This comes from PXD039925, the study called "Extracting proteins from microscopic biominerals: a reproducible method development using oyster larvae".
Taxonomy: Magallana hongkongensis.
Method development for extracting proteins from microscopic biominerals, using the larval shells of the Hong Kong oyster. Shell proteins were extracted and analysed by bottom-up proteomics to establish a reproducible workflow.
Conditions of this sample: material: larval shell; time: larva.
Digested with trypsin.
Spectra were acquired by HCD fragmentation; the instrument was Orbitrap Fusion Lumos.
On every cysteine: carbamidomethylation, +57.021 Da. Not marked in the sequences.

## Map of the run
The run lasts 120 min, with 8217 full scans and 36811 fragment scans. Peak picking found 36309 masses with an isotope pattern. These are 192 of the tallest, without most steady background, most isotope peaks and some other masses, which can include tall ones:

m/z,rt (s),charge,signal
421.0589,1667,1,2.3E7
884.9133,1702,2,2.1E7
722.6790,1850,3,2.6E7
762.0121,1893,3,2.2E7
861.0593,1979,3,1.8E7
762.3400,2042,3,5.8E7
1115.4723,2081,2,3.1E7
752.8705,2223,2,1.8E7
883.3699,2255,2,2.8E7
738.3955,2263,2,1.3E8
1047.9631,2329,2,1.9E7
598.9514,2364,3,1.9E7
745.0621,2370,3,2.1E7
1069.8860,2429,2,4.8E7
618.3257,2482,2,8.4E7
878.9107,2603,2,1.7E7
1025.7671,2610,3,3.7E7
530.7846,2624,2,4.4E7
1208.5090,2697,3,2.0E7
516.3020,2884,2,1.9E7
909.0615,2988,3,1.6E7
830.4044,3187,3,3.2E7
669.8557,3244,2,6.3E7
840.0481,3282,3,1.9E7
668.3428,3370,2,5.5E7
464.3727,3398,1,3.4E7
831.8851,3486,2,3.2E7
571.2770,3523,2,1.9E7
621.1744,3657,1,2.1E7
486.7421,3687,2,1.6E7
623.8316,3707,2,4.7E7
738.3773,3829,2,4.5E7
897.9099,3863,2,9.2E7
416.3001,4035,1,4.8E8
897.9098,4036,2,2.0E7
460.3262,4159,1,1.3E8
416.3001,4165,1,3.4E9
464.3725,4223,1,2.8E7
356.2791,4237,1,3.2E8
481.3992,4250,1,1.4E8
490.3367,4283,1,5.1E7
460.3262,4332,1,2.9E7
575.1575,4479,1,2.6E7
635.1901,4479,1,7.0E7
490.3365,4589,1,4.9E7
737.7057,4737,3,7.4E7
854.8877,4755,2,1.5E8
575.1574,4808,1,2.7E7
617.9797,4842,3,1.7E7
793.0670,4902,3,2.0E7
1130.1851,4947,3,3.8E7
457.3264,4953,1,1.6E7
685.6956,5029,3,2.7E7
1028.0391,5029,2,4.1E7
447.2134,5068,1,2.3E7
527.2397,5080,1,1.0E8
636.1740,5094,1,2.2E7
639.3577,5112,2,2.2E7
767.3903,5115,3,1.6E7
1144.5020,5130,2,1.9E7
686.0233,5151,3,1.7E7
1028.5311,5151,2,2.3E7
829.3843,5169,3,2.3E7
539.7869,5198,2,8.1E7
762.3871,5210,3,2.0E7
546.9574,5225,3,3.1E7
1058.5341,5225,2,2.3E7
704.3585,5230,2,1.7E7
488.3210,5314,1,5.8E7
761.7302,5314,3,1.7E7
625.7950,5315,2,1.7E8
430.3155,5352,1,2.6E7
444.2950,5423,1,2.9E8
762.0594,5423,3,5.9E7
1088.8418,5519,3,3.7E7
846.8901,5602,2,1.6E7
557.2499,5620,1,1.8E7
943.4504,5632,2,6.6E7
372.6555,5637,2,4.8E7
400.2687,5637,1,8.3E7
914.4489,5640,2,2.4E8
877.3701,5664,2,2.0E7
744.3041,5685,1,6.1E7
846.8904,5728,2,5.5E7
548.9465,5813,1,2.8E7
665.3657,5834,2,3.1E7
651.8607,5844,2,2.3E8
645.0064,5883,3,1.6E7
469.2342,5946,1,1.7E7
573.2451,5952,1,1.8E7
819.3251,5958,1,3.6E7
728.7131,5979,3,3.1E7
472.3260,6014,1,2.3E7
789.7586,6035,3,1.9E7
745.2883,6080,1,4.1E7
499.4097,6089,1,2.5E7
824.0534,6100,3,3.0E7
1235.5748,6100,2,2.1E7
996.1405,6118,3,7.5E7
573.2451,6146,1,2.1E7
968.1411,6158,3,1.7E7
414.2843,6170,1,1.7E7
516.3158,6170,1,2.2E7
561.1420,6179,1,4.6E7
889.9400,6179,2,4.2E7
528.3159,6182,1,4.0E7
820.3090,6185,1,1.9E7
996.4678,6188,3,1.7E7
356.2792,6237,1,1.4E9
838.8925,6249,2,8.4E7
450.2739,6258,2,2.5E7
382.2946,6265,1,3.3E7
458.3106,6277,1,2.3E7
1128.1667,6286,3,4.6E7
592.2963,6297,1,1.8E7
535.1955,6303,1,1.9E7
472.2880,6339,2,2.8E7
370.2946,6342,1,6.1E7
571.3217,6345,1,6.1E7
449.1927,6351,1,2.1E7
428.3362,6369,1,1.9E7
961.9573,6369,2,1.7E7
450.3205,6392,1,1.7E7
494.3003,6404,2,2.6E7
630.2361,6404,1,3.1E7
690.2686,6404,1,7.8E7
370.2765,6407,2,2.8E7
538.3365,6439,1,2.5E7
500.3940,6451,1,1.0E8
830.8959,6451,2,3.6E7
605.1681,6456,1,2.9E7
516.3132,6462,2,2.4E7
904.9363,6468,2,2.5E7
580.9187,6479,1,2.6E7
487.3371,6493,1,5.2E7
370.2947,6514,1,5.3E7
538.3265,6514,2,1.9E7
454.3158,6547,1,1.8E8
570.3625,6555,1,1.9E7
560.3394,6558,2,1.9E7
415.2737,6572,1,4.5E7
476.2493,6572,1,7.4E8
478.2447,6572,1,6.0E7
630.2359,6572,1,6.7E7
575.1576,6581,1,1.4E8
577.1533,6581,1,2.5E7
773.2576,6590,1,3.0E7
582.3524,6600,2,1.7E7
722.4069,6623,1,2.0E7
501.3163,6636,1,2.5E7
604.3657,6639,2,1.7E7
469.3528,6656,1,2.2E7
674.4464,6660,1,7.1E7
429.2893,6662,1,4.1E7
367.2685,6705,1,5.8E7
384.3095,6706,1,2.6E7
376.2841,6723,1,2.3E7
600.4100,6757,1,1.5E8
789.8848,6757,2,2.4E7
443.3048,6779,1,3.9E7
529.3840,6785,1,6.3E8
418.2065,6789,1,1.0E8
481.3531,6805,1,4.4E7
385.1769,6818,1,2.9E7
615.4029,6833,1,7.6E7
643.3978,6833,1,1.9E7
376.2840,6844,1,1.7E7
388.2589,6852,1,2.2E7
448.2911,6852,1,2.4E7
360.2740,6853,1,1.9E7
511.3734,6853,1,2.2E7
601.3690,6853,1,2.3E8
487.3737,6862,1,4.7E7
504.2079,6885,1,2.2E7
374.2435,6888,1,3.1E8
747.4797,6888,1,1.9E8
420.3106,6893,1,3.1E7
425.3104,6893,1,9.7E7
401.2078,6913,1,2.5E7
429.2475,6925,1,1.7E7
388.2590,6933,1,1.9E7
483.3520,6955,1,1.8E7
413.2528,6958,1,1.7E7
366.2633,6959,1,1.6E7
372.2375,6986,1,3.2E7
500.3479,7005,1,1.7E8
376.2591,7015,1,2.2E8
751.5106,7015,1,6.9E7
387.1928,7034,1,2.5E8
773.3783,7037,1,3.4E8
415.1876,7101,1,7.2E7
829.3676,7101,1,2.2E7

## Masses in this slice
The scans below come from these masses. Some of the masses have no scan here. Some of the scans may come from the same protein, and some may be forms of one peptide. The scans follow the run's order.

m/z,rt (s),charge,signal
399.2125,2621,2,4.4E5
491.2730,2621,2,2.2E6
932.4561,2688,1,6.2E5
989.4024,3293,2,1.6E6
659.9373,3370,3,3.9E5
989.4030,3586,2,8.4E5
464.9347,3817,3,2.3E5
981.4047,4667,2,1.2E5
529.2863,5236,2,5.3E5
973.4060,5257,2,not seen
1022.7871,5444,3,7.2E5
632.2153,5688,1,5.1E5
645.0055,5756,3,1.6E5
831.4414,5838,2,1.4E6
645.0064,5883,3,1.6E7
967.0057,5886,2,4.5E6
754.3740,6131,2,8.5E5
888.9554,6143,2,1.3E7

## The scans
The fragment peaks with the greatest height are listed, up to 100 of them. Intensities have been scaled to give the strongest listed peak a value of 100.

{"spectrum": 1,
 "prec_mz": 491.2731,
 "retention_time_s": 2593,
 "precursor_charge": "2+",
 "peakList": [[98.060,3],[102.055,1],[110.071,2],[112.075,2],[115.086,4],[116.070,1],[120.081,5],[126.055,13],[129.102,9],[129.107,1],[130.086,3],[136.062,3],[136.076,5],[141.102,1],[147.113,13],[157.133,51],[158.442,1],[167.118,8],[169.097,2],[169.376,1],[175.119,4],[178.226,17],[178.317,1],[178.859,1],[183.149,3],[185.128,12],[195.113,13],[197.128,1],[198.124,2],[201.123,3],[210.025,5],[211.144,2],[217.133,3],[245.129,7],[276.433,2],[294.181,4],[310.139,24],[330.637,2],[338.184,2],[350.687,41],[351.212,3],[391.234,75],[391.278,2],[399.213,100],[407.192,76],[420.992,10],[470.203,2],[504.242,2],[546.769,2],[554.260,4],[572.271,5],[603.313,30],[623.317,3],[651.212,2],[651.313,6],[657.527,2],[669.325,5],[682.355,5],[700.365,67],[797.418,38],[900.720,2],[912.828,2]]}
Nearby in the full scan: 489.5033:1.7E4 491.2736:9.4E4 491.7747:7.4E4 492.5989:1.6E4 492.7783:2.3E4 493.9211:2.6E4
Potential peptides:
#1 AIPPPDPFK [99%]
Labelled peaks: 147.113 is y1, 294.181 is y2, 391.234 is y3, 603.313 is y5, 700.365 is y6, 350.687 is y6++, 797.418 is y7, 399.213 is y7++, 185.128 is b2, 129.102 is y1-H2O, 130.086 is y1-NH3, 682.355 is y6-H2O, 167.118 is b2-H2O, 157.133 is a2, 183.149 is internal IP-CO, 195.113 is internal PP, 211.144 is internal IP, 217.133 is internal PF-CO, 245.129 is internal PF, 310.139 is internal PPD, 407.192 is internal PPPD, 504.242 is internal PPPDP, 554.260 is internal PPDPF, 651.313 is internal PPPDPF, 120.081 is imm. F

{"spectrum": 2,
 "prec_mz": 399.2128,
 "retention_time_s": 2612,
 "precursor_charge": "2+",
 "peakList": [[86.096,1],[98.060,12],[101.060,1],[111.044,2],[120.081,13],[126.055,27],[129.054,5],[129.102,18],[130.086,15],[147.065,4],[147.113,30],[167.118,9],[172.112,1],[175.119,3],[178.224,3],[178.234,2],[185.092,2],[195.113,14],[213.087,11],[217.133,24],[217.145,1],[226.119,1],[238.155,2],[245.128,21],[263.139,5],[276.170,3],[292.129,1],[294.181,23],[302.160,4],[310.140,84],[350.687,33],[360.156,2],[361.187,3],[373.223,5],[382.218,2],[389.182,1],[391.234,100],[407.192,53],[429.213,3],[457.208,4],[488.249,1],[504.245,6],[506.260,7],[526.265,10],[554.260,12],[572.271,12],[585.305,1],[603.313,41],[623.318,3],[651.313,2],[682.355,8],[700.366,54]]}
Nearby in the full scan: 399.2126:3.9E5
Against scan 1, the neutral mass is about 184.12 Da lighter. The two peak together, so the shorter may have broken off the longer in the ion source. Recurring here: that scan's y1, y2, y3, y5, y6 and y6++.
Potential peptides:
#1 PPPDPFK [99%]
Labelled peaks: 147.113 is y1, 294.181 is y2, 391.234 is y3, 506.260 is y4, 603.313 is y5, 302.160 is y5++, 700.366 is y6, 350.687 is y6++, 195.113 is b2, 407.192 is b4, 504.245 is b5, 651.313 is b6, 129.102 is y1-H2O, 130.086 is y1-NH3, 276.170 is y2-H2O, 373.223 is y3-H2O, 488.249 is y4-H2O, 585.305 is y5-H2O, 682.355 is y6-H2O, 389.182 is b4-H2O, 167.118 is a2, 623.318 is a6, 185.092 is internal PD-CO, 213.087 is internal PD, 217.133 is internal PF-CO, 245.128 is internal PF, 310.140 is internal PPD, 360.156 is internal DPF, 457.208 is internal PDPF, 554.260 is internal PPDPF, 120.081 is imm. F

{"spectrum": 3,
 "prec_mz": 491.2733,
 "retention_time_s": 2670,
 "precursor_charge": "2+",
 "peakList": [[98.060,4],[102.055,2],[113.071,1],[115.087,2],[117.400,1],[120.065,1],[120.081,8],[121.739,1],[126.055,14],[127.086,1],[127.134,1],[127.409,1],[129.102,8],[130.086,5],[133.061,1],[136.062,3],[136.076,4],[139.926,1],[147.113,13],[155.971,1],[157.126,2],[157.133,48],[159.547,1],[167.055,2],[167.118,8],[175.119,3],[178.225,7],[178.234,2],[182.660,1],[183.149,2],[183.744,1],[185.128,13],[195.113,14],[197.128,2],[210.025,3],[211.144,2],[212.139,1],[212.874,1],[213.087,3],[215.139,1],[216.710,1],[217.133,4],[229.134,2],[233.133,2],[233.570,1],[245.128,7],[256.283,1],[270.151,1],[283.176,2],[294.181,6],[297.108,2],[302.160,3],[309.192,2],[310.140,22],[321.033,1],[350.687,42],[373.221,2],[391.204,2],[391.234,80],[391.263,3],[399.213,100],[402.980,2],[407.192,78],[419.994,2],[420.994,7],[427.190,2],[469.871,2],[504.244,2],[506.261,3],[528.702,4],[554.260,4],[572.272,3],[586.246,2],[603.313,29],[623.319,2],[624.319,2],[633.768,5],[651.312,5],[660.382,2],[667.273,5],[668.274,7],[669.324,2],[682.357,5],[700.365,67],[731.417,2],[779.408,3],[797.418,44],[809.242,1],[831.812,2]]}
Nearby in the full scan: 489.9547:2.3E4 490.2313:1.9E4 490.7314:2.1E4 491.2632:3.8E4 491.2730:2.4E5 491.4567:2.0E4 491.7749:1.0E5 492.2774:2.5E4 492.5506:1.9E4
Same precursor as scan 1. Recurring here: scan 1's y1, y2, y3, y5, y6, y6++, y7 and y7++.
Potential peptides:
#1 AIPPPDPFK [99%]
Labelled peaks: 147.113 is y1, 294.181 is y2, 391.234 is y3, 506.261 is y4, 603.313 is y5, 302.160 is y5++, 700.365 is y6, 350.687 is y6++, 797.418 is y7, 399.213 is y7++, 185.128 is b2, 129.102 is y1-H2O, 130.086 is y1-NH3, 373.221 is y3-H2O, 682.357 is y6-H2O, 779.408 is y7-H2O, 167.118 is b2-H2O, 157.133 is a2, 183.149 is internal IP-CO, 195.113 is internal PP, 211.144 is internal IP, 213.087 is internal PD, 217.133 is internal PF-CO, 245.128 is internal PF, 310.140 is internal PPD, 407.192 is internal PPPD, 504.244 is internal PPPDP, 554.260 is internal PPDPF, 651.312 is internal PPPDPF, 120.081 is imm. F

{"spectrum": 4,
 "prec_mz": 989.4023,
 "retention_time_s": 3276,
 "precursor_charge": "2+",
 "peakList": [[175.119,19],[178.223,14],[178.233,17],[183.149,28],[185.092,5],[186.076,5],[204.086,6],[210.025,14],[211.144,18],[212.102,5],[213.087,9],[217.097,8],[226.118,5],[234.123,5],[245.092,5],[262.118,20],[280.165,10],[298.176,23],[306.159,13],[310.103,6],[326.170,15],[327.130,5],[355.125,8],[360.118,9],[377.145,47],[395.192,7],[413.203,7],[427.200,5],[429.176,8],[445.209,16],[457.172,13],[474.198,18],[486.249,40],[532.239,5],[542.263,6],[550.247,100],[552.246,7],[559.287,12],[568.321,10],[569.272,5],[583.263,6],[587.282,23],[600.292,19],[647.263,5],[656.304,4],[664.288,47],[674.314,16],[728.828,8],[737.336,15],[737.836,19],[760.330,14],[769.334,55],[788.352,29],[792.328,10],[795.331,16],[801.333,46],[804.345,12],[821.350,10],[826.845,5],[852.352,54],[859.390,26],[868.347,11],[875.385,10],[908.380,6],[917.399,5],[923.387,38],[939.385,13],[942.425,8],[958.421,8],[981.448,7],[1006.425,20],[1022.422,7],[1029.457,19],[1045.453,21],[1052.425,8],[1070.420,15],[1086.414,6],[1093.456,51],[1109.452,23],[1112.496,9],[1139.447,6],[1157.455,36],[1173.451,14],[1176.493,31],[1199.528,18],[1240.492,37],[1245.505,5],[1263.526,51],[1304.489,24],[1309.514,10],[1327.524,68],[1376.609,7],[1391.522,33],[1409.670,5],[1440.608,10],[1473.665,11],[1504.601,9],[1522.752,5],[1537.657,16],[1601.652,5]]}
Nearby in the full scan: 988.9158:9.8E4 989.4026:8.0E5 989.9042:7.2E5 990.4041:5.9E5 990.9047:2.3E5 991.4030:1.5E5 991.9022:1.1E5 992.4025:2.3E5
Potential peptides:
#1 FNDPLSMSM(diox)AGMNPM(ox)MR [80%]
#2 FNDPLSMSM(diox)AGMNPMM(ox)R [10%]
Too few site-determining ions to place the modification firmly.
Labelled peaks (top candidate): 175.119 is y1, 306.159 is y2, 550.247 is y4, 664.288 is y5, 795.331 is y6, 852.352 is y7, 923.387 is y8, 1086.414 is y9, 1173.451 is y10, 1304.489 is y11, 1391.522 is y12, 1504.601 is y13, 1601.652 is y14, 801.333 is y14++, 262.118 is b2, 377.145 is b3, 474.198 is b4, 587.282 is b5, 674.314 is b6, 486.249 is y4-CH4SO, 532.239 is y4-H2O, 600.292 is y5-CH4SO, 647.263 is y5-NH3, 788.352 is y7-CH4SO, 859.390 is y8-CH4SO, 1022.422 is y9-CH4SO, 1109.452 is y10-CH4SO, 1240.492 is y11-CH4SO, 1327.524 is y12-CH4SO, 1440.608 is y13-CH4SO, 1537.657 is y14-CH4SO, 769.334 is y14-CH4SO++, 792.328 is y14-H2O++, 245.092 is b2-NH3, 360.118 is b3-NH3, 457.172 is b4-NH3, 569.272 is b5-H2O, 656.304 is b6-H2O, 234.123 is a2, 559.287 is a5, 280.165 is internal PLS-H2O, 298.176 is internal PLS, 326.170 is internal DPL, 327.130 is internal NDP, 413.203 is internal DPLS

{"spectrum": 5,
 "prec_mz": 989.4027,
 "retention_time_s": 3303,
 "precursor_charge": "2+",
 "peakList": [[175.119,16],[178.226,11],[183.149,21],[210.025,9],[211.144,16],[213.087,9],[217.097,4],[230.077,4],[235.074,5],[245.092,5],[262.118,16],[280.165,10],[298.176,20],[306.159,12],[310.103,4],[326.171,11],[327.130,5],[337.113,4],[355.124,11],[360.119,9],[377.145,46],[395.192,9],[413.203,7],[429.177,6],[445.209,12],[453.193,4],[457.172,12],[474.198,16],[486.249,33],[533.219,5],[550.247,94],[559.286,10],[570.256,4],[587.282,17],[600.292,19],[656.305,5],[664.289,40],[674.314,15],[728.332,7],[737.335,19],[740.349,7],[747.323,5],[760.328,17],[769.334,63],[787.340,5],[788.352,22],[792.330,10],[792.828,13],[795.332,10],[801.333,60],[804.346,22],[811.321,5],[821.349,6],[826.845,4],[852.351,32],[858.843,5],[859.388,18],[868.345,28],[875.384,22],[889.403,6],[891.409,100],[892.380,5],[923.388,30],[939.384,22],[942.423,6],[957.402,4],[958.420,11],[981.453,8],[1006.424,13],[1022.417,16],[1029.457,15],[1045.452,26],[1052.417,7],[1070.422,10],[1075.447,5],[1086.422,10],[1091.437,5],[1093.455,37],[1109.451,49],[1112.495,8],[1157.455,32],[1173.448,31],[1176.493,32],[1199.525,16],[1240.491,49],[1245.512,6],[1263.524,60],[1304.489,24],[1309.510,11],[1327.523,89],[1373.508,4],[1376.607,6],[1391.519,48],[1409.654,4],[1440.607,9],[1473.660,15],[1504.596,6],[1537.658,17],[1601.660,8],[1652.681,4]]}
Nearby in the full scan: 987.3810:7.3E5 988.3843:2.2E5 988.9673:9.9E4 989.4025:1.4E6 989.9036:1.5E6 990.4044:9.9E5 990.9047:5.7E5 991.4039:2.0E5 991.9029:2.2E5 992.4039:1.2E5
Potential peptides:
#1 FNDPLSMSM(diox)AGMNPM(ox)MR [75%]
#2 FNDPLSMSM(diox)AGMNPMM(ox)R [10%]
Too few site-determining ions to place the modification firmly.
Labelled peaks (top candidate): 175.119 is y1, 306.159 is y2, 453.193 is y3, 550.247 is y4, 664.289 is y5, 795.332 is y6, 852.351 is y7, 923.388 is y8, 1086.422 is y9, 1173.448 is y10, 1304.489 is y11, 1391.519 is y12, 1504.596 is y13, 1601.660 is y14, 801.333 is y14++, 858.843 is y15++, 262.118 is b2, 377.145 is b3, 474.198 is b4, 587.282 is b5, 674.314 is b6, 892.380 is b8, 486.249 is y4-CH4SO, 533.219 is y4-NH3, 600.292 is y5-CH4SO, 788.352 is y7-CH4SO, 859.388 is y8-CH4SO, 1022.417 is y9-CH4SO, 1109.451 is y10-CH4SO, 1240.491 is y11-CH4SO, 1327.523 is y12-CH4SO, 1373.508 is y12-H2O, 1440.607 is y13-CH4SO, 1537.658 is y14-CH4SO, 769.334 is y14-CH4SO++, 792.330 is y14-H2O++, 1652.681 is y15-CH4SO, 826.845 is y15-CH4SO++, 245.092 is b2-NH3, 360.119 is b3-NH3, 457.172 is b4-NH3, 570.256 is b5-NH3, 656.305 is b6-H2O, 787.340 is b7-H2O, 559.286 is a5, 957.402 is precursor-CH4SO++, 280.165 is internal PLS-H2O, 298.176 is internal PLS, 326.171 is internal DPL, 327.130 is internal NDP, 413.203 is internal DPLS, 792.828 is y14-H2O++ M+1

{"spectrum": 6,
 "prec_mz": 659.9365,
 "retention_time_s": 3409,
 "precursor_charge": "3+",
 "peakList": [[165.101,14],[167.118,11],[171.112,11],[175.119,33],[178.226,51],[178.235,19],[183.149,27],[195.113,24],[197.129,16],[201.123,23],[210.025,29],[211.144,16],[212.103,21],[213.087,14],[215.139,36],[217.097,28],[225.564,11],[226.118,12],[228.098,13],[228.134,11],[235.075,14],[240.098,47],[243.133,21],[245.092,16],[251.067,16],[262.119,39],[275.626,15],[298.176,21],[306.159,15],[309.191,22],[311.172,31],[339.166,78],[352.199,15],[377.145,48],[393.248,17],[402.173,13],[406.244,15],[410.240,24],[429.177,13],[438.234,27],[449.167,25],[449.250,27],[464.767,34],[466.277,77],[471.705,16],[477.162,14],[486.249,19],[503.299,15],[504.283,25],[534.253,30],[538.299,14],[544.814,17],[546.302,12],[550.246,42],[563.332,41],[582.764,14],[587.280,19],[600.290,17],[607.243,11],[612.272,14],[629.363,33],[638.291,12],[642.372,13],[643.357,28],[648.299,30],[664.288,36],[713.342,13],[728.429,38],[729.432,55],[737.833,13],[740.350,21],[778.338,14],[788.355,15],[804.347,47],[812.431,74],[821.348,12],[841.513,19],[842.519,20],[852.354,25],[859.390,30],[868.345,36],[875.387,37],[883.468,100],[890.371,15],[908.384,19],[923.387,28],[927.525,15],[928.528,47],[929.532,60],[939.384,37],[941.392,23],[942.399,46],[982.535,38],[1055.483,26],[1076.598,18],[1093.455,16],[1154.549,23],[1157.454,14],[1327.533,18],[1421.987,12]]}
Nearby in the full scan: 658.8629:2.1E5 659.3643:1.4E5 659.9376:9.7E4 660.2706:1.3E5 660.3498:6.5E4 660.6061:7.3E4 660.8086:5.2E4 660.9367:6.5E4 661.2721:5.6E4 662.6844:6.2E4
Potential peptides:
#1 FNDPLSM(ox)SMAGM(diox)NPMMR [40%]
Labelled peaks: 175.119 is y1, 306.159 is y2, 534.253 is y4, 648.299 is y5, 868.345 is y7, 939.384 is y8, 1157.454 is y10, 262.119 is b2, 377.145 is b3, 587.280 is b5, 821.348 is b7, 908.384 is b8, 1327.533 is y12-CH4SO, 245.092 is b2-NH3, 890.371 is b8-H2O

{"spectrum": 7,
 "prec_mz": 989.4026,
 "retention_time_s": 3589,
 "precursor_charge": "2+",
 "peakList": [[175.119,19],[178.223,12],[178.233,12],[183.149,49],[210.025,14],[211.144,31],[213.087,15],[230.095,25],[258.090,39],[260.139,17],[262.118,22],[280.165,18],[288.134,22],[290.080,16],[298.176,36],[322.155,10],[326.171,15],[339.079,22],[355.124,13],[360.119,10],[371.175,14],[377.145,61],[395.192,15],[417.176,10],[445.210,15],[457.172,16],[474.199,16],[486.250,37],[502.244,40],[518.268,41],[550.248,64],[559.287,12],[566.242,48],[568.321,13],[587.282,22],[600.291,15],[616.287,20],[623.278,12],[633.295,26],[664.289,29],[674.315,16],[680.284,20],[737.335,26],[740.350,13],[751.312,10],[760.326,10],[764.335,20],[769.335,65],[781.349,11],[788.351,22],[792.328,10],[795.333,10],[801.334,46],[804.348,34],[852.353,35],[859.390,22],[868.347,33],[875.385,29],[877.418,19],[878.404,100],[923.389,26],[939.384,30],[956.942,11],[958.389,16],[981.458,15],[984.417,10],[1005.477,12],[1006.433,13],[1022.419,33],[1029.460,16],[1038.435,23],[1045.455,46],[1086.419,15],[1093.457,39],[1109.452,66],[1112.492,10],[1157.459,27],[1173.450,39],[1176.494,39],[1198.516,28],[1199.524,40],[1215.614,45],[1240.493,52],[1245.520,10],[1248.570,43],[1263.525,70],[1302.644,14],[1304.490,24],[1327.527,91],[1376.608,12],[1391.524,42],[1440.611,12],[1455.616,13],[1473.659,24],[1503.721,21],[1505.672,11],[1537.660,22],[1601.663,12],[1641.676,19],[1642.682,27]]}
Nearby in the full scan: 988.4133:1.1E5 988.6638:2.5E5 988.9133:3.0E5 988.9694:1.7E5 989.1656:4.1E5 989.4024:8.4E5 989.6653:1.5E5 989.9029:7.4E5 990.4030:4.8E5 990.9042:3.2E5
Potential peptides:
#1 FNDPLSMSM(diox)AGMNPMM(ox)R [80%]
#2 FNDPLSMSM(diox)AGMNPM(ox)MR [10%]
Too few site-determining ions to place the modification firmly.
Labelled peaks (top candidate): 175.119 is y1, 322.155 is y2, 550.248 is y4, 664.289 is y5, 795.333 is y6, 852.353 is y7, 923.389 is y8, 1086.419 is y9, 1173.450 is y10, 1304.490 is y11, 1391.524 is y12, 1601.663 is y14, 801.334 is y14++, 262.118 is b2, 377.145 is b3, 474.199 is b4, 587.282 is b5, 674.315 is b6, 486.250 is y4-CH4SO, 600.291 is y5-CH4SO, 788.351 is y7-CH4SO, 859.390 is y8-CH4SO, 1022.419 is y9-CH4SO, 1109.452 is y10-CH4SO, 1240.493 is y11-CH4SO, 1327.527 is y12-CH4SO, 1440.611 is y13-CH4SO, 1537.660 is y14-CH4SO, 769.335 is y14-CH4SO++, 792.328 is y14-H2O++, 360.119 is b3-NH3, 457.172 is b4-NH3, 559.287 is a5, 280.165 is internal PLS-H2O, 298.176 is internal PLS, 326.171 is internal DPL

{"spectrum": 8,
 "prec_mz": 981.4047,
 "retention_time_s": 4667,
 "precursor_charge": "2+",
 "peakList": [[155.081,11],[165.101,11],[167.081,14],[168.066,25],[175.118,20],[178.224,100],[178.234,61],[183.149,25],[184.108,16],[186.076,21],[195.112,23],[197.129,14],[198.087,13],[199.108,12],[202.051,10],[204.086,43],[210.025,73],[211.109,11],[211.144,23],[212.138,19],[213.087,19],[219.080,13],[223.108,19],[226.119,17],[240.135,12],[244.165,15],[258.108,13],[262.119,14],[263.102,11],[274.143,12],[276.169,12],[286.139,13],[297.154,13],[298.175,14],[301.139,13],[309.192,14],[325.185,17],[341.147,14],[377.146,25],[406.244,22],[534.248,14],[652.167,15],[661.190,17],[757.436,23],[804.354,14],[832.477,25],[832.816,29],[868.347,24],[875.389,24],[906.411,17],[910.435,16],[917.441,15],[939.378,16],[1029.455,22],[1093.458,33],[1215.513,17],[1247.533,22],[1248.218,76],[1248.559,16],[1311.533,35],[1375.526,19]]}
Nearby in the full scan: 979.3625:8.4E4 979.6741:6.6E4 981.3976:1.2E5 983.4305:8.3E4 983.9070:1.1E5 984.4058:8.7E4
Potential peptides:
#1 FNDPLSMSMAGM(ox)NPM(ox)MR [35%]
#2 FNDPLSMSMAGM(ox)NPMM(ox)R [35%]
#3 FNDPLSMSMAGMNPM(ox)M(ox)R [15%]
Too few site-determining ions to place the modification firmly.
Labelled peaks (top candidate): 175.118 is y1, 868.347 is y7, 939.378 is y8, 1375.526 is y12, 262.119 is b2, 377.146 is b3, 875.389 is y8-CH4SO, 1093.458 is y10-CH4SO, 1311.533 is y12-CH4SO

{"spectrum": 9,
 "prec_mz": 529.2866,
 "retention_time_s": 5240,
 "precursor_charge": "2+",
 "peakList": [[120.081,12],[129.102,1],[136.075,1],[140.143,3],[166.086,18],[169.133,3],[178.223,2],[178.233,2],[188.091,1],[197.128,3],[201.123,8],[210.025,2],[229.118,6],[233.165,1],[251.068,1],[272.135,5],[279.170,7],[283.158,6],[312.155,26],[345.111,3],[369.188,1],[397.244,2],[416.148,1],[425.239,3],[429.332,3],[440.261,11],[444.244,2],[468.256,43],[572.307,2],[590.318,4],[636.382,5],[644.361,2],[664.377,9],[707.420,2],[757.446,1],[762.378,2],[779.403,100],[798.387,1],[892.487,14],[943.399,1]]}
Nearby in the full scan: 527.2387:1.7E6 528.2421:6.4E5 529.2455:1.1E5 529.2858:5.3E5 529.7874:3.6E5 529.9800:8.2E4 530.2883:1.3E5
Potential peptides:
#1 RDPVPVDLF [99%]
Labelled peaks: 166.086 is y1, 279.170 is y2, 590.318 is y5, 272.135 is b2, 369.188 is b3, 468.256 is b4, 283.158 is b5++, 664.377 is b6, 779.403 is b7, 892.487 is b8, 572.307 is y5-H2O, 762.378 is b7-NH3, 440.261 is a4, 636.382 is a6, 169.133 is internal PV-CO, 197.128 is internal PV, 201.123 is internal DL-CO, 229.118 is internal DL, 312.155 is internal DPV, 425.239 is internal PVDL, 120.081 is imm. F

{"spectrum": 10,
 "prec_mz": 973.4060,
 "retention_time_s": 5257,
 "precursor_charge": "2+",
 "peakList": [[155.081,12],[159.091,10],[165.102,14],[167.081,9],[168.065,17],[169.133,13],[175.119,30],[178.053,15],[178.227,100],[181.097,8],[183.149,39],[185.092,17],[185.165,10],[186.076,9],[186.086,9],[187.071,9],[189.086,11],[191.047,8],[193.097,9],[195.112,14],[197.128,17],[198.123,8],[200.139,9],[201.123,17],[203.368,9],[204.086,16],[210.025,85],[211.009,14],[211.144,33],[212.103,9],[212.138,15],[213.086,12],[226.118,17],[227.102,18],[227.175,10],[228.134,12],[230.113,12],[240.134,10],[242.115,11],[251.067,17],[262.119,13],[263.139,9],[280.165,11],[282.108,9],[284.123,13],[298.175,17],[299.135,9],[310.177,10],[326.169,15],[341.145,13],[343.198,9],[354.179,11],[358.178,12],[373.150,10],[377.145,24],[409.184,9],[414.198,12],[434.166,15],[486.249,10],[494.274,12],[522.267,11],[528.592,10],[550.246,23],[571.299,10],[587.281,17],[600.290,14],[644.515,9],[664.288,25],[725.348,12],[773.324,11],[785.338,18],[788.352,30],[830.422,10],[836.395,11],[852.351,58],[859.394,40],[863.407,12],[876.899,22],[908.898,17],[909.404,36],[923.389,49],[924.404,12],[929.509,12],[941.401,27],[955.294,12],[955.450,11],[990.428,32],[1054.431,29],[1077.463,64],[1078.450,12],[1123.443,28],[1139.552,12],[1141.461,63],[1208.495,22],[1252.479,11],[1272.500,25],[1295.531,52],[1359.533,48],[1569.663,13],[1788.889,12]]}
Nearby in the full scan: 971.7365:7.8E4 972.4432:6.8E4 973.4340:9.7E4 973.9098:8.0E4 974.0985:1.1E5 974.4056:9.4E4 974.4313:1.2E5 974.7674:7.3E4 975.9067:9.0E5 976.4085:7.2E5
Potential peptides:
#1 FNDPLSMSMAGMNPM(ox)MR [50%]
#2 FNDPLSMSMAGMNPMM(ox)R [45%]
Too few site-determining ions to place the modification firmly.
Labelled peaks (top candidate): 175.119 is y1, 550.246 is y4, 664.288 is y5, 852.351 is y7, 923.389 is y8, 1054.431 is y9, 1141.461 is y10, 1272.500 is y11, 1359.533 is y12, 1569.663 is y14, 785.338 is y14++, 262.119 is b2, 377.145 is b3, 587.281 is b5, 486.249 is y4-CH4SO, 600.290 is y5-CH4SO, 788.352 is y7-CH4SO, 859.394 is y8-CH4SO, 990.428 is y9-CH4SO, 1077.463 is y10-CH4SO, 1123.443 is y10-H2O, 1208.495 is y11-CH4SO, 1295.531 is y12-CH4SO, 280.165 is internal PLS-H2O, 298.175 is internal PLS, 326.169 is internal DPL

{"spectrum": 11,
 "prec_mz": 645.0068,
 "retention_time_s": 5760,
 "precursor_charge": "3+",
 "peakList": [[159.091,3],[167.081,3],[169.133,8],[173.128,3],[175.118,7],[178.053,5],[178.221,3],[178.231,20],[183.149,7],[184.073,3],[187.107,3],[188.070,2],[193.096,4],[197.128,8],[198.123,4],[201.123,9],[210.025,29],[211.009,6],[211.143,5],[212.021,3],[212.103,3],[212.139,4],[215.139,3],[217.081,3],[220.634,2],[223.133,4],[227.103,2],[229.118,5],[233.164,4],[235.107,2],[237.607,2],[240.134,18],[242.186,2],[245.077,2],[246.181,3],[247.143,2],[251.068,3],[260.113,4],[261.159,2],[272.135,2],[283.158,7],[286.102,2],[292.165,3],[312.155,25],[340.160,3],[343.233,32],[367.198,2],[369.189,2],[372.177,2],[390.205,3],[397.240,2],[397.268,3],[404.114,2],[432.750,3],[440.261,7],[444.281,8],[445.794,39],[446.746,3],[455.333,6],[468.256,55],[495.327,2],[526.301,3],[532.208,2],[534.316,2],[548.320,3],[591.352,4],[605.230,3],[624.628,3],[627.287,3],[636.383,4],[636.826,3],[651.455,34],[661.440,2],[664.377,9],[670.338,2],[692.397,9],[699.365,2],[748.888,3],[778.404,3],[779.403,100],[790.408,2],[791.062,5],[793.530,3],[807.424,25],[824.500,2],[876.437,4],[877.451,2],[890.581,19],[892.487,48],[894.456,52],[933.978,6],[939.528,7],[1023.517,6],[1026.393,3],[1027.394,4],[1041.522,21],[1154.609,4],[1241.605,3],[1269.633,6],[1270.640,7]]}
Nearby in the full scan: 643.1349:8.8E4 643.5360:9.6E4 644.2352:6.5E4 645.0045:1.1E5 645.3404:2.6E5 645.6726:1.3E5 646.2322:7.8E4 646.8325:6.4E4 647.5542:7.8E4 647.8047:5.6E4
Against scan 9, this peptide measures about 875.44 Da heavier. The peaks in common include that scan's b2, b3, b4, b5++, b6, b7 and b8. Moved by the same mass: scan 9's y1 to 1041.522 (y9 here), y2 to 1154.609 (y10 here).
Potential peptides:
#1 RDPVPVDLFSDTFTPVK [99%]
Labelled peaks: 246.181 is y2, 343.233 is y3, 444.281 is y4, 591.352 is y5, 692.397 is y6, 807.424 is y7, 894.456 is y8, 1041.522 is y9, 1154.609 is y10, 1269.633 is y11, 272.135 is b2, 369.189 is b3, 468.256 is b4, 283.158 is b5++, 664.377 is b6, 779.403 is b7, 390.205 is b7++, 892.487 is b8, 446.746 is b8++, 1241.605 is b11, 876.437 is y8-H2O, 1023.517 is y9-H2O, 440.261 is a4, 636.383 is a6, 169.133 is internal PV-CO, 197.128 is internal PV, 201.123 is internal DL-CO, 217.081 is internal DT, 229.118 is internal DL, 233.164 is internal LF-CO, 235.107 is internal FS, 261.159 is internal LF, 312.155 is internal DPV, 1270.640 is y11 M+1

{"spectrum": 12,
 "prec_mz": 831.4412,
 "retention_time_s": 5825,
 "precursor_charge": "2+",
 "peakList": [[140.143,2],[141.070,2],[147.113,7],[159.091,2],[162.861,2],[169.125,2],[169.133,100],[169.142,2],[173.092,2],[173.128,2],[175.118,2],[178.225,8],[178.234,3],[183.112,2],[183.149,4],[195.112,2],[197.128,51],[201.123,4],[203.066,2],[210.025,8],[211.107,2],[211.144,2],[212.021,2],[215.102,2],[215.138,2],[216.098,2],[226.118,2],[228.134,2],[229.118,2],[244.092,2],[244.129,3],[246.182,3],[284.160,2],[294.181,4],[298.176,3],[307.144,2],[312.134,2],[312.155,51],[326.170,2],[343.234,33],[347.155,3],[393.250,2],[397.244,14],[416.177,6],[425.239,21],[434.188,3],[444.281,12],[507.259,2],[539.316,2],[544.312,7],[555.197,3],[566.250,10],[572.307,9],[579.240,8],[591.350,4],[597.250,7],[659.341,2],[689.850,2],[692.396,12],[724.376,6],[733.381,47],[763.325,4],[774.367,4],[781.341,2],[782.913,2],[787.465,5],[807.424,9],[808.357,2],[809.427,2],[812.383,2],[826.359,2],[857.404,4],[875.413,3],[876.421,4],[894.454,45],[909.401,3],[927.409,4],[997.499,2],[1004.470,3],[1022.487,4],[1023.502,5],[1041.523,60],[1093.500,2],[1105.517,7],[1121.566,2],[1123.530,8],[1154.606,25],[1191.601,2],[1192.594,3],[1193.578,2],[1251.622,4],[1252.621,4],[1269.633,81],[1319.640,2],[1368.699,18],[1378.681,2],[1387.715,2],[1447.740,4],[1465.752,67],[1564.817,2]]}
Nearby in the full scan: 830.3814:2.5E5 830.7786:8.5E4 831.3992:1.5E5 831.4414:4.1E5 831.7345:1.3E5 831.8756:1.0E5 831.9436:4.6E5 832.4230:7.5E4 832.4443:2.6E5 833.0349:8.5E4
Relative to scan 11, the neutral mass is about 271.13 Da lighter. Shared peaks include that scan's y4, y5, y6, y7, y8, y9, y10 and y11. Moved by the same mass: scan 11's b4 to 197.128 (b2 here), b6 to 393.250 (b4 here).
Potential peptides:
#1 PVPVDLFSDTFTPVK [99%]
Labelled peaks: 147.113 is y1, 246.182 is y2, 343.234 is y3, 444.281 is y4, 591.350 is y5, 692.396 is y6, 807.424 is y7, 894.454 is y8, 1041.523 is y9, 1154.606 is y10, 1269.633 is y11, 1368.699 is y12, 1465.752 is y13, 733.381 is y13++, 1564.817 is y14, 782.913 is y14++, 197.128 is b2, 294.181 is b3, 393.250 is b4, 1319.640 is b12, 1251.622 is y11-H2O, 1447.740 is y13-H2O, 724.376 is y13-H2O++, 169.133 is a2, 201.123 is internal DL-CO, 203.066 is internal SD, 215.102 is internal VD, 229.118 is internal DL, 298.176 is internal TPV, 312.155 is internal PVD, 425.239 is internal PVDL, 572.307 is internal PVDLF, 659.341 is internal PVDLFS, 1252.621 is y11-H2O M+1

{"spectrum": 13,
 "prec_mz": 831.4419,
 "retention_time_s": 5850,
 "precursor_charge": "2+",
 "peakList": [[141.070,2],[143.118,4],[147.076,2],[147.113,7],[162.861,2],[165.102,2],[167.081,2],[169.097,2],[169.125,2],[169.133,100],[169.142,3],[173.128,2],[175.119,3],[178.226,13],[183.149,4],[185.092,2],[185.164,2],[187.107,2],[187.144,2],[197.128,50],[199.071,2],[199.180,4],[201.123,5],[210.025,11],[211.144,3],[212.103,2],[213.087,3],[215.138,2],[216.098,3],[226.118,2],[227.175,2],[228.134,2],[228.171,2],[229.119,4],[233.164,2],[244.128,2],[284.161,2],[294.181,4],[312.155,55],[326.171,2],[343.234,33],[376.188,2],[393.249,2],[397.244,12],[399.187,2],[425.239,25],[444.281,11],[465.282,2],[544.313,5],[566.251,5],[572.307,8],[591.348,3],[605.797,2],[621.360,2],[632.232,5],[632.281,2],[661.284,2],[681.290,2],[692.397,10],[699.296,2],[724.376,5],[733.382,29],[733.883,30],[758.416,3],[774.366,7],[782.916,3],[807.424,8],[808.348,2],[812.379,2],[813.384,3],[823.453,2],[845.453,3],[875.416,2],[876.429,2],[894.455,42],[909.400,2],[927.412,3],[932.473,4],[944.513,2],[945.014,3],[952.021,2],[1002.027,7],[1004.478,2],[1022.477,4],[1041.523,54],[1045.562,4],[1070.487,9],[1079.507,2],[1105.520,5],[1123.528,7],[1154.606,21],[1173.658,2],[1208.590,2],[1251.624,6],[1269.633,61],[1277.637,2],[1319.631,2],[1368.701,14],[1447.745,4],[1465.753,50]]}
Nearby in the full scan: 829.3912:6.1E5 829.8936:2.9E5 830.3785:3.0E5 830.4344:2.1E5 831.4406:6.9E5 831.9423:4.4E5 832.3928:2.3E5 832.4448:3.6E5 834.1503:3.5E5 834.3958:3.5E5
Same precursor as scan 12 and at about the same time. The peaks in common include scan 12's y8, y9, y10, y11, y12, y13, y13++ and y14++.
Potential peptides:
#1 PVPVDLFSDTFTPVK [99%]
Labelled peaks: 147.113 is y1, 343.234 is y3, 444.281 is y4, 591.348 is y5, 692.397 is y6, 807.424 is y7, 894.455 is y8, 1041.523 is y9, 1154.606 is y10, 1269.633 is y11, 1368.701 is y12, 1465.753 is y13, 733.382 is y13++, 782.916 is y14++, 197.128 is b2, 294.181 is b3, 393.249 is b4, 621.360 is b6, 228.171 is y2-H2O, 1251.624 is y11-H2O, 1447.745 is y13-H2O, 724.376 is y13-H2O++, 169.133 is a2, 201.123 is internal DL-CO, 229.119 is internal DL, 312.155 is internal PVD, 376.188 is internal DLF, 425.239 is internal PVDL, 572.307 is internal PVDLF, 733.883 is y13++ M+1

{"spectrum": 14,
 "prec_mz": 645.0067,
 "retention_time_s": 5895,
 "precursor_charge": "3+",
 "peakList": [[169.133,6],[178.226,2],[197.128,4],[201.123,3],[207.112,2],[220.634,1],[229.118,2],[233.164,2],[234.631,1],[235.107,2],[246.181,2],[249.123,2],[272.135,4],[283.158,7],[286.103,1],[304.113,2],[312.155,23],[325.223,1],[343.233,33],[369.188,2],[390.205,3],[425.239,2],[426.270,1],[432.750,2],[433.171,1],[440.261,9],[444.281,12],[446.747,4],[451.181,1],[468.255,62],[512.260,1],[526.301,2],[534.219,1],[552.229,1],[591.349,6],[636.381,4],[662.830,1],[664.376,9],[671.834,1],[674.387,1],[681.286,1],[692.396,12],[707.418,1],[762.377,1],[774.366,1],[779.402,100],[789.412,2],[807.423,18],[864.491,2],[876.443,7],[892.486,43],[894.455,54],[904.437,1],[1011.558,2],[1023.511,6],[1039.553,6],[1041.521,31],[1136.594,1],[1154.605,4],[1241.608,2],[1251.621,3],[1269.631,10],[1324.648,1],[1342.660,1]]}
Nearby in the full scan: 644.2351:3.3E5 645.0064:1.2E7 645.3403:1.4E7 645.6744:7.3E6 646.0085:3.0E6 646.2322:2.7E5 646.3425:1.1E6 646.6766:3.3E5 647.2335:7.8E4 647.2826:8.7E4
The same precursor as scan 11, but 2 min later. The peaks in common include scan 11's y4, y5, y6, y7, y8, y9, y10 and y11.
Potential peptides:
#1 RDPVPVDLFSDTFTPVK [99%]
Labelled peaks: 246.181 is y2, 343.233 is y3, 444.281 is y4, 591.349 is y5, 692.396 is y6, 807.423 is y7, 894.455 is y8, 1041.521 is y9, 1154.605 is y10, 1269.631 is y11, 272.135 is b2, 369.188 is b3, 468.255 is b4, 234.631 is b4++, 283.158 is b5++, 664.376 is b6, 779.402 is b7, 390.205 is b7++, 892.486 is b8, 446.747 is b8++, 1039.553 is b9, 1241.608 is b11, 1342.660 is b12, 671.834 is b12++, 325.223 is y3-H2O, 426.270 is y4-H2O, 674.387 is y6-H2O, 789.412 is y7-H2O, 876.443 is y8-H2O, 1023.511 is y9-H2O, 512.260 is y9-H2O++, 1136.594 is y10-H2O, 1251.621 is y11-H2O, 762.377 is b7-NH3, 1324.648 is b12-H2O, 662.830 is b12-H2O++, 440.261 is a4, 636.381 is a6, 864.491 is a8, 1011.558 is a9, 169.133 is internal PV-CO, 197.128 is internal PV, 201.123 is internal DL-CO, 207.112 is internal FS-CO, 229.118 is internal DL, 235.107 is internal FS, 249.123 is internal TF, 286.103 is internal SDT-H2O, 304.113 is internal SDT, 312.155 is internal DPV, 425.239 is internal PVDL, 451.181 is internal FSDT

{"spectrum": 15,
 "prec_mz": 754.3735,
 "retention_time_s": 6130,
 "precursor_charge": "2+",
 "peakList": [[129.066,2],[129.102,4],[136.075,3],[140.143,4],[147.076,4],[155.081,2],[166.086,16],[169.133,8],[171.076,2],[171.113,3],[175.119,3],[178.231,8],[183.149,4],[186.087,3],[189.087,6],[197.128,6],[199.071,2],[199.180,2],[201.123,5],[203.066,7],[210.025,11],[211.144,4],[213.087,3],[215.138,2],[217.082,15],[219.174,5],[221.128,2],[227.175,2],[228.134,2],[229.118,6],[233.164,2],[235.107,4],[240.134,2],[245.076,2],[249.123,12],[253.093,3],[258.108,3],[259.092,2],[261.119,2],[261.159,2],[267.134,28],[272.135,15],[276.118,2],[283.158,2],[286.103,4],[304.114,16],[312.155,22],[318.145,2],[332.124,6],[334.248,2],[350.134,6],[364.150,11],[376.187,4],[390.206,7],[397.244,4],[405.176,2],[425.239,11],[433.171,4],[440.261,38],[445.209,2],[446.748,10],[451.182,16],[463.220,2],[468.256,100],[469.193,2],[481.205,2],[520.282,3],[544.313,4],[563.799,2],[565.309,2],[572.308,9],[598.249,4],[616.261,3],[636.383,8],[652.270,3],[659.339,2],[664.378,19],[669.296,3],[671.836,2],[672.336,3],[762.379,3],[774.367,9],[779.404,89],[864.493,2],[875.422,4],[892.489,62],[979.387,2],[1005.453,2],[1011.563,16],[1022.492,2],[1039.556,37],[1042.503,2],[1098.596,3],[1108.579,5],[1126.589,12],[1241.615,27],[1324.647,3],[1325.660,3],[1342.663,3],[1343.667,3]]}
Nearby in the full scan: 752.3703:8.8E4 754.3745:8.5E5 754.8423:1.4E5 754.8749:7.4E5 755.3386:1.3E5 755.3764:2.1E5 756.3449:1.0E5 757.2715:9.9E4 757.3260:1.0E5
Relative to scan 14, the neutral mass is about 425.27 Da lighter. Shared peaks include that scan's b7, b7++, b8, b8++, b9, b11, b12 and b12++. Shifted by that mass: scan 14's y5 to 166.086 (y1 here), y6 to 267.134 (y2 here), y8 to 469.193 (y4 here), y9 to 616.261 (y5 here).
Potential peptides:
#1 RDPVPVDLFSDTF [99%]
Labelled peaks: 166.086 is y1, 267.134 is y2, 469.193 is y4, 616.261 is y5, 272.135 is b2, 468.256 is b4, 565.309 is b5, 664.378 is b6, 779.404 is b7, 390.206 is b7++, 892.489 is b8, 446.748 is b8++, 1039.556 is b9, 520.282 is b9++, 1126.589 is b10, 563.799 is b10++, 1241.615 is b11, 1342.663 is b12, 671.836 is b12++, 249.123 is y2-H2O, 364.150 is y3-H2O, 451.182 is y4-H2O, 598.249 is y5-H2O, 1022.492 is y9-H2O, 762.379 is b7-NH3, 1108.579 is b10-H2O, 1324.647 is b12-H2O, 440.261 is a4, 636.383 is a6, 864.493 is a8, 1011.563 is a9, 1098.596 is a10, 169.133 is internal PV-CO, 189.087 is internal DT-CO, 197.128 is internal PV, 199.071 is internal DT-H2O, 201.123 is internal DL-CO, 203.066 is internal SD, 213.087 is internal DP, 217.082 is internal DT, 229.118 is internal DL, 233.164 is internal LF-CO, 235.107 is internal FS, 261.159 is internal LF, 286.103 is internal SDT-H2O, 304.114 is internal SDT, 312.155 is internal DPV, 332.124 is internal FSD-H2O, 350.134 is internal FSD, 376.187 is internal DLF, 425.239 is internal PVDL, 463.220 is internal DLFS, 572.308 is internal PVDLF, 659.339 is internal PVDLFS, 672.336 is b12++ M+1, 1325.660 is b12-H2O M+1, 1343.667 is b12 M+1

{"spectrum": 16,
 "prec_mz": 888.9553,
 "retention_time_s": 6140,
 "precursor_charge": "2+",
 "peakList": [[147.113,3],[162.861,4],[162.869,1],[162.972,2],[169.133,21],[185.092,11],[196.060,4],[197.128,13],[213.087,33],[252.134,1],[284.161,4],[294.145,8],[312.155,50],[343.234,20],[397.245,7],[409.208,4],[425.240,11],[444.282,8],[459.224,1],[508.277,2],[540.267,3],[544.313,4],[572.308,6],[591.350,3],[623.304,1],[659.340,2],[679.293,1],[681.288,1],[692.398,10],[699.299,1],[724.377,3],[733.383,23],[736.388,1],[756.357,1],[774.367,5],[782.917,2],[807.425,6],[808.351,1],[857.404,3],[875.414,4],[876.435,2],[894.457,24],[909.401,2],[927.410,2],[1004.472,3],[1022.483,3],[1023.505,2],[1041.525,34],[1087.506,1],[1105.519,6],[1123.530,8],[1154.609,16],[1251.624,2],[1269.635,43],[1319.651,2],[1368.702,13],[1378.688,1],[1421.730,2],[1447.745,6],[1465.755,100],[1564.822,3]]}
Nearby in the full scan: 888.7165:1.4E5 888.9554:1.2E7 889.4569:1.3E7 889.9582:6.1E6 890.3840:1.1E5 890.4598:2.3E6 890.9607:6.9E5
Compared with scan 13, the neutral mass is about 115.03 Da heavier. The peaks in common include that scan's y8, y9, y10, y11, y12, y13, y13++ and y14++. Shifted by that mass: scan 13's b2 to 312.155 (b3 here), b3 to 409.208 (b4 here), b4 to 508.277 (b5 here), b6 to 736.388 (b7 here).
Potential peptides:
#1 DPVPVDLFSDTFTPVK [99%]
Labelled peaks: 147.113 is y1, 343.234 is y3, 444.282 is y4, 591.350 is y5, 692.398 is y6, 807.425 is y7, 894.457 is y8, 1041.525 is y9, 1154.609 is y10, 1269.635 is y11, 1368.702 is y12, 1465.755 is y13, 733.383 is y13++, 1564.822 is y14, 782.917 is y14++, 213.087 is b2, 312.155 is b3, 409.208 is b4, 508.277 is b5, 623.304 is b6, 736.388 is b7, 1251.624 is y11-H2O, 1447.745 is y13-H2O, 724.377 is y13-H2O++, 294.145 is b3-H2O, 185.092 is a2, 284.161 is a3, 169.133 is internal PV-CO, 197.128 is internal PV, 425.240 is internal PVDL, 572.308 is internal PVDLF, 659.340 is internal PVDLFS

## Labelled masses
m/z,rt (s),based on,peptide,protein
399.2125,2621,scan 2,PPPDPFK,Uncharacterized protein (A0A8W8NVJ3)
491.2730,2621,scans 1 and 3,AIPPPDPFK,Uncharacterized protein (A0A8W8NVJ3)
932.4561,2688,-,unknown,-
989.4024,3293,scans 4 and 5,FNDPLSMSM(diox)AGMNPM(ox)MR (site uncertain),Uncharacterized protein (A0A8W8NVJ3)
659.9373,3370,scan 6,FNDPLSM(ox)SMAGM(diox)NPMMR (only a guess),"Uncharacterized protein (A0A8W8NVJ3), if the peptide is right"
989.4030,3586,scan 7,FNDPLSMSM(diox)AGMNPMM(ox)R (site uncertain),Uncharacterized protein (A0A8W8NVJ3)
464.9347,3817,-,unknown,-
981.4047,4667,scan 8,FNDPLSMSMAGM(ox)NPM(ox)MR (only a guess),"Uncharacterized protein (A0A8W8NVJ3), if the peptide is right"
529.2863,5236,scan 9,RDPVPVDLF,Uncharacterized protein (A0A8W8NVJ3)
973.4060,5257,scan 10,FNDPLSMSMAGMNPM(ox)MR (site uncertain),Uncharacterized protein (A0A8W8NVJ3)
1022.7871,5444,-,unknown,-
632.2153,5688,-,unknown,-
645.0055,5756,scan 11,RDPVPVDLFSDTFTPVK,Uncharacterized protein (A0A8W8NVJ3)
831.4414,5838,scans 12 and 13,PVPVDLFSDTFTPVK,Uncharacterized protein (A0A8W8NVJ3)
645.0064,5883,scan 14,RDPVPVDLFSDTFTPVK,Uncharacterized protein (A0A8W8NVJ3)
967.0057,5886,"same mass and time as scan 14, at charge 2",RDPVPVDLFSDTFTPVK,Uncharacterized protein (A0A8W8NVJ3)
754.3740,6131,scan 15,RDPVPVDLFSDTF,Uncharacterized protein (A0A8W8NVJ3)
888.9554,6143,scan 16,DPVPVDLFSDTFTPVK,Uncharacterized protein (A0A8W8NVJ3)

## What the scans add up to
- Scans 1, 2, 3, 4, 5, 7, 9, 10, 11, 12, 13, 14, 15 and 16: 8 peptides of Uncharacterized protein (A0A8W8NVJ3, Magallana gigas). These scans cover residues 212-228, 508-524 and 548-556 of its 876 residues. Scans 6 and 8 may belong here too.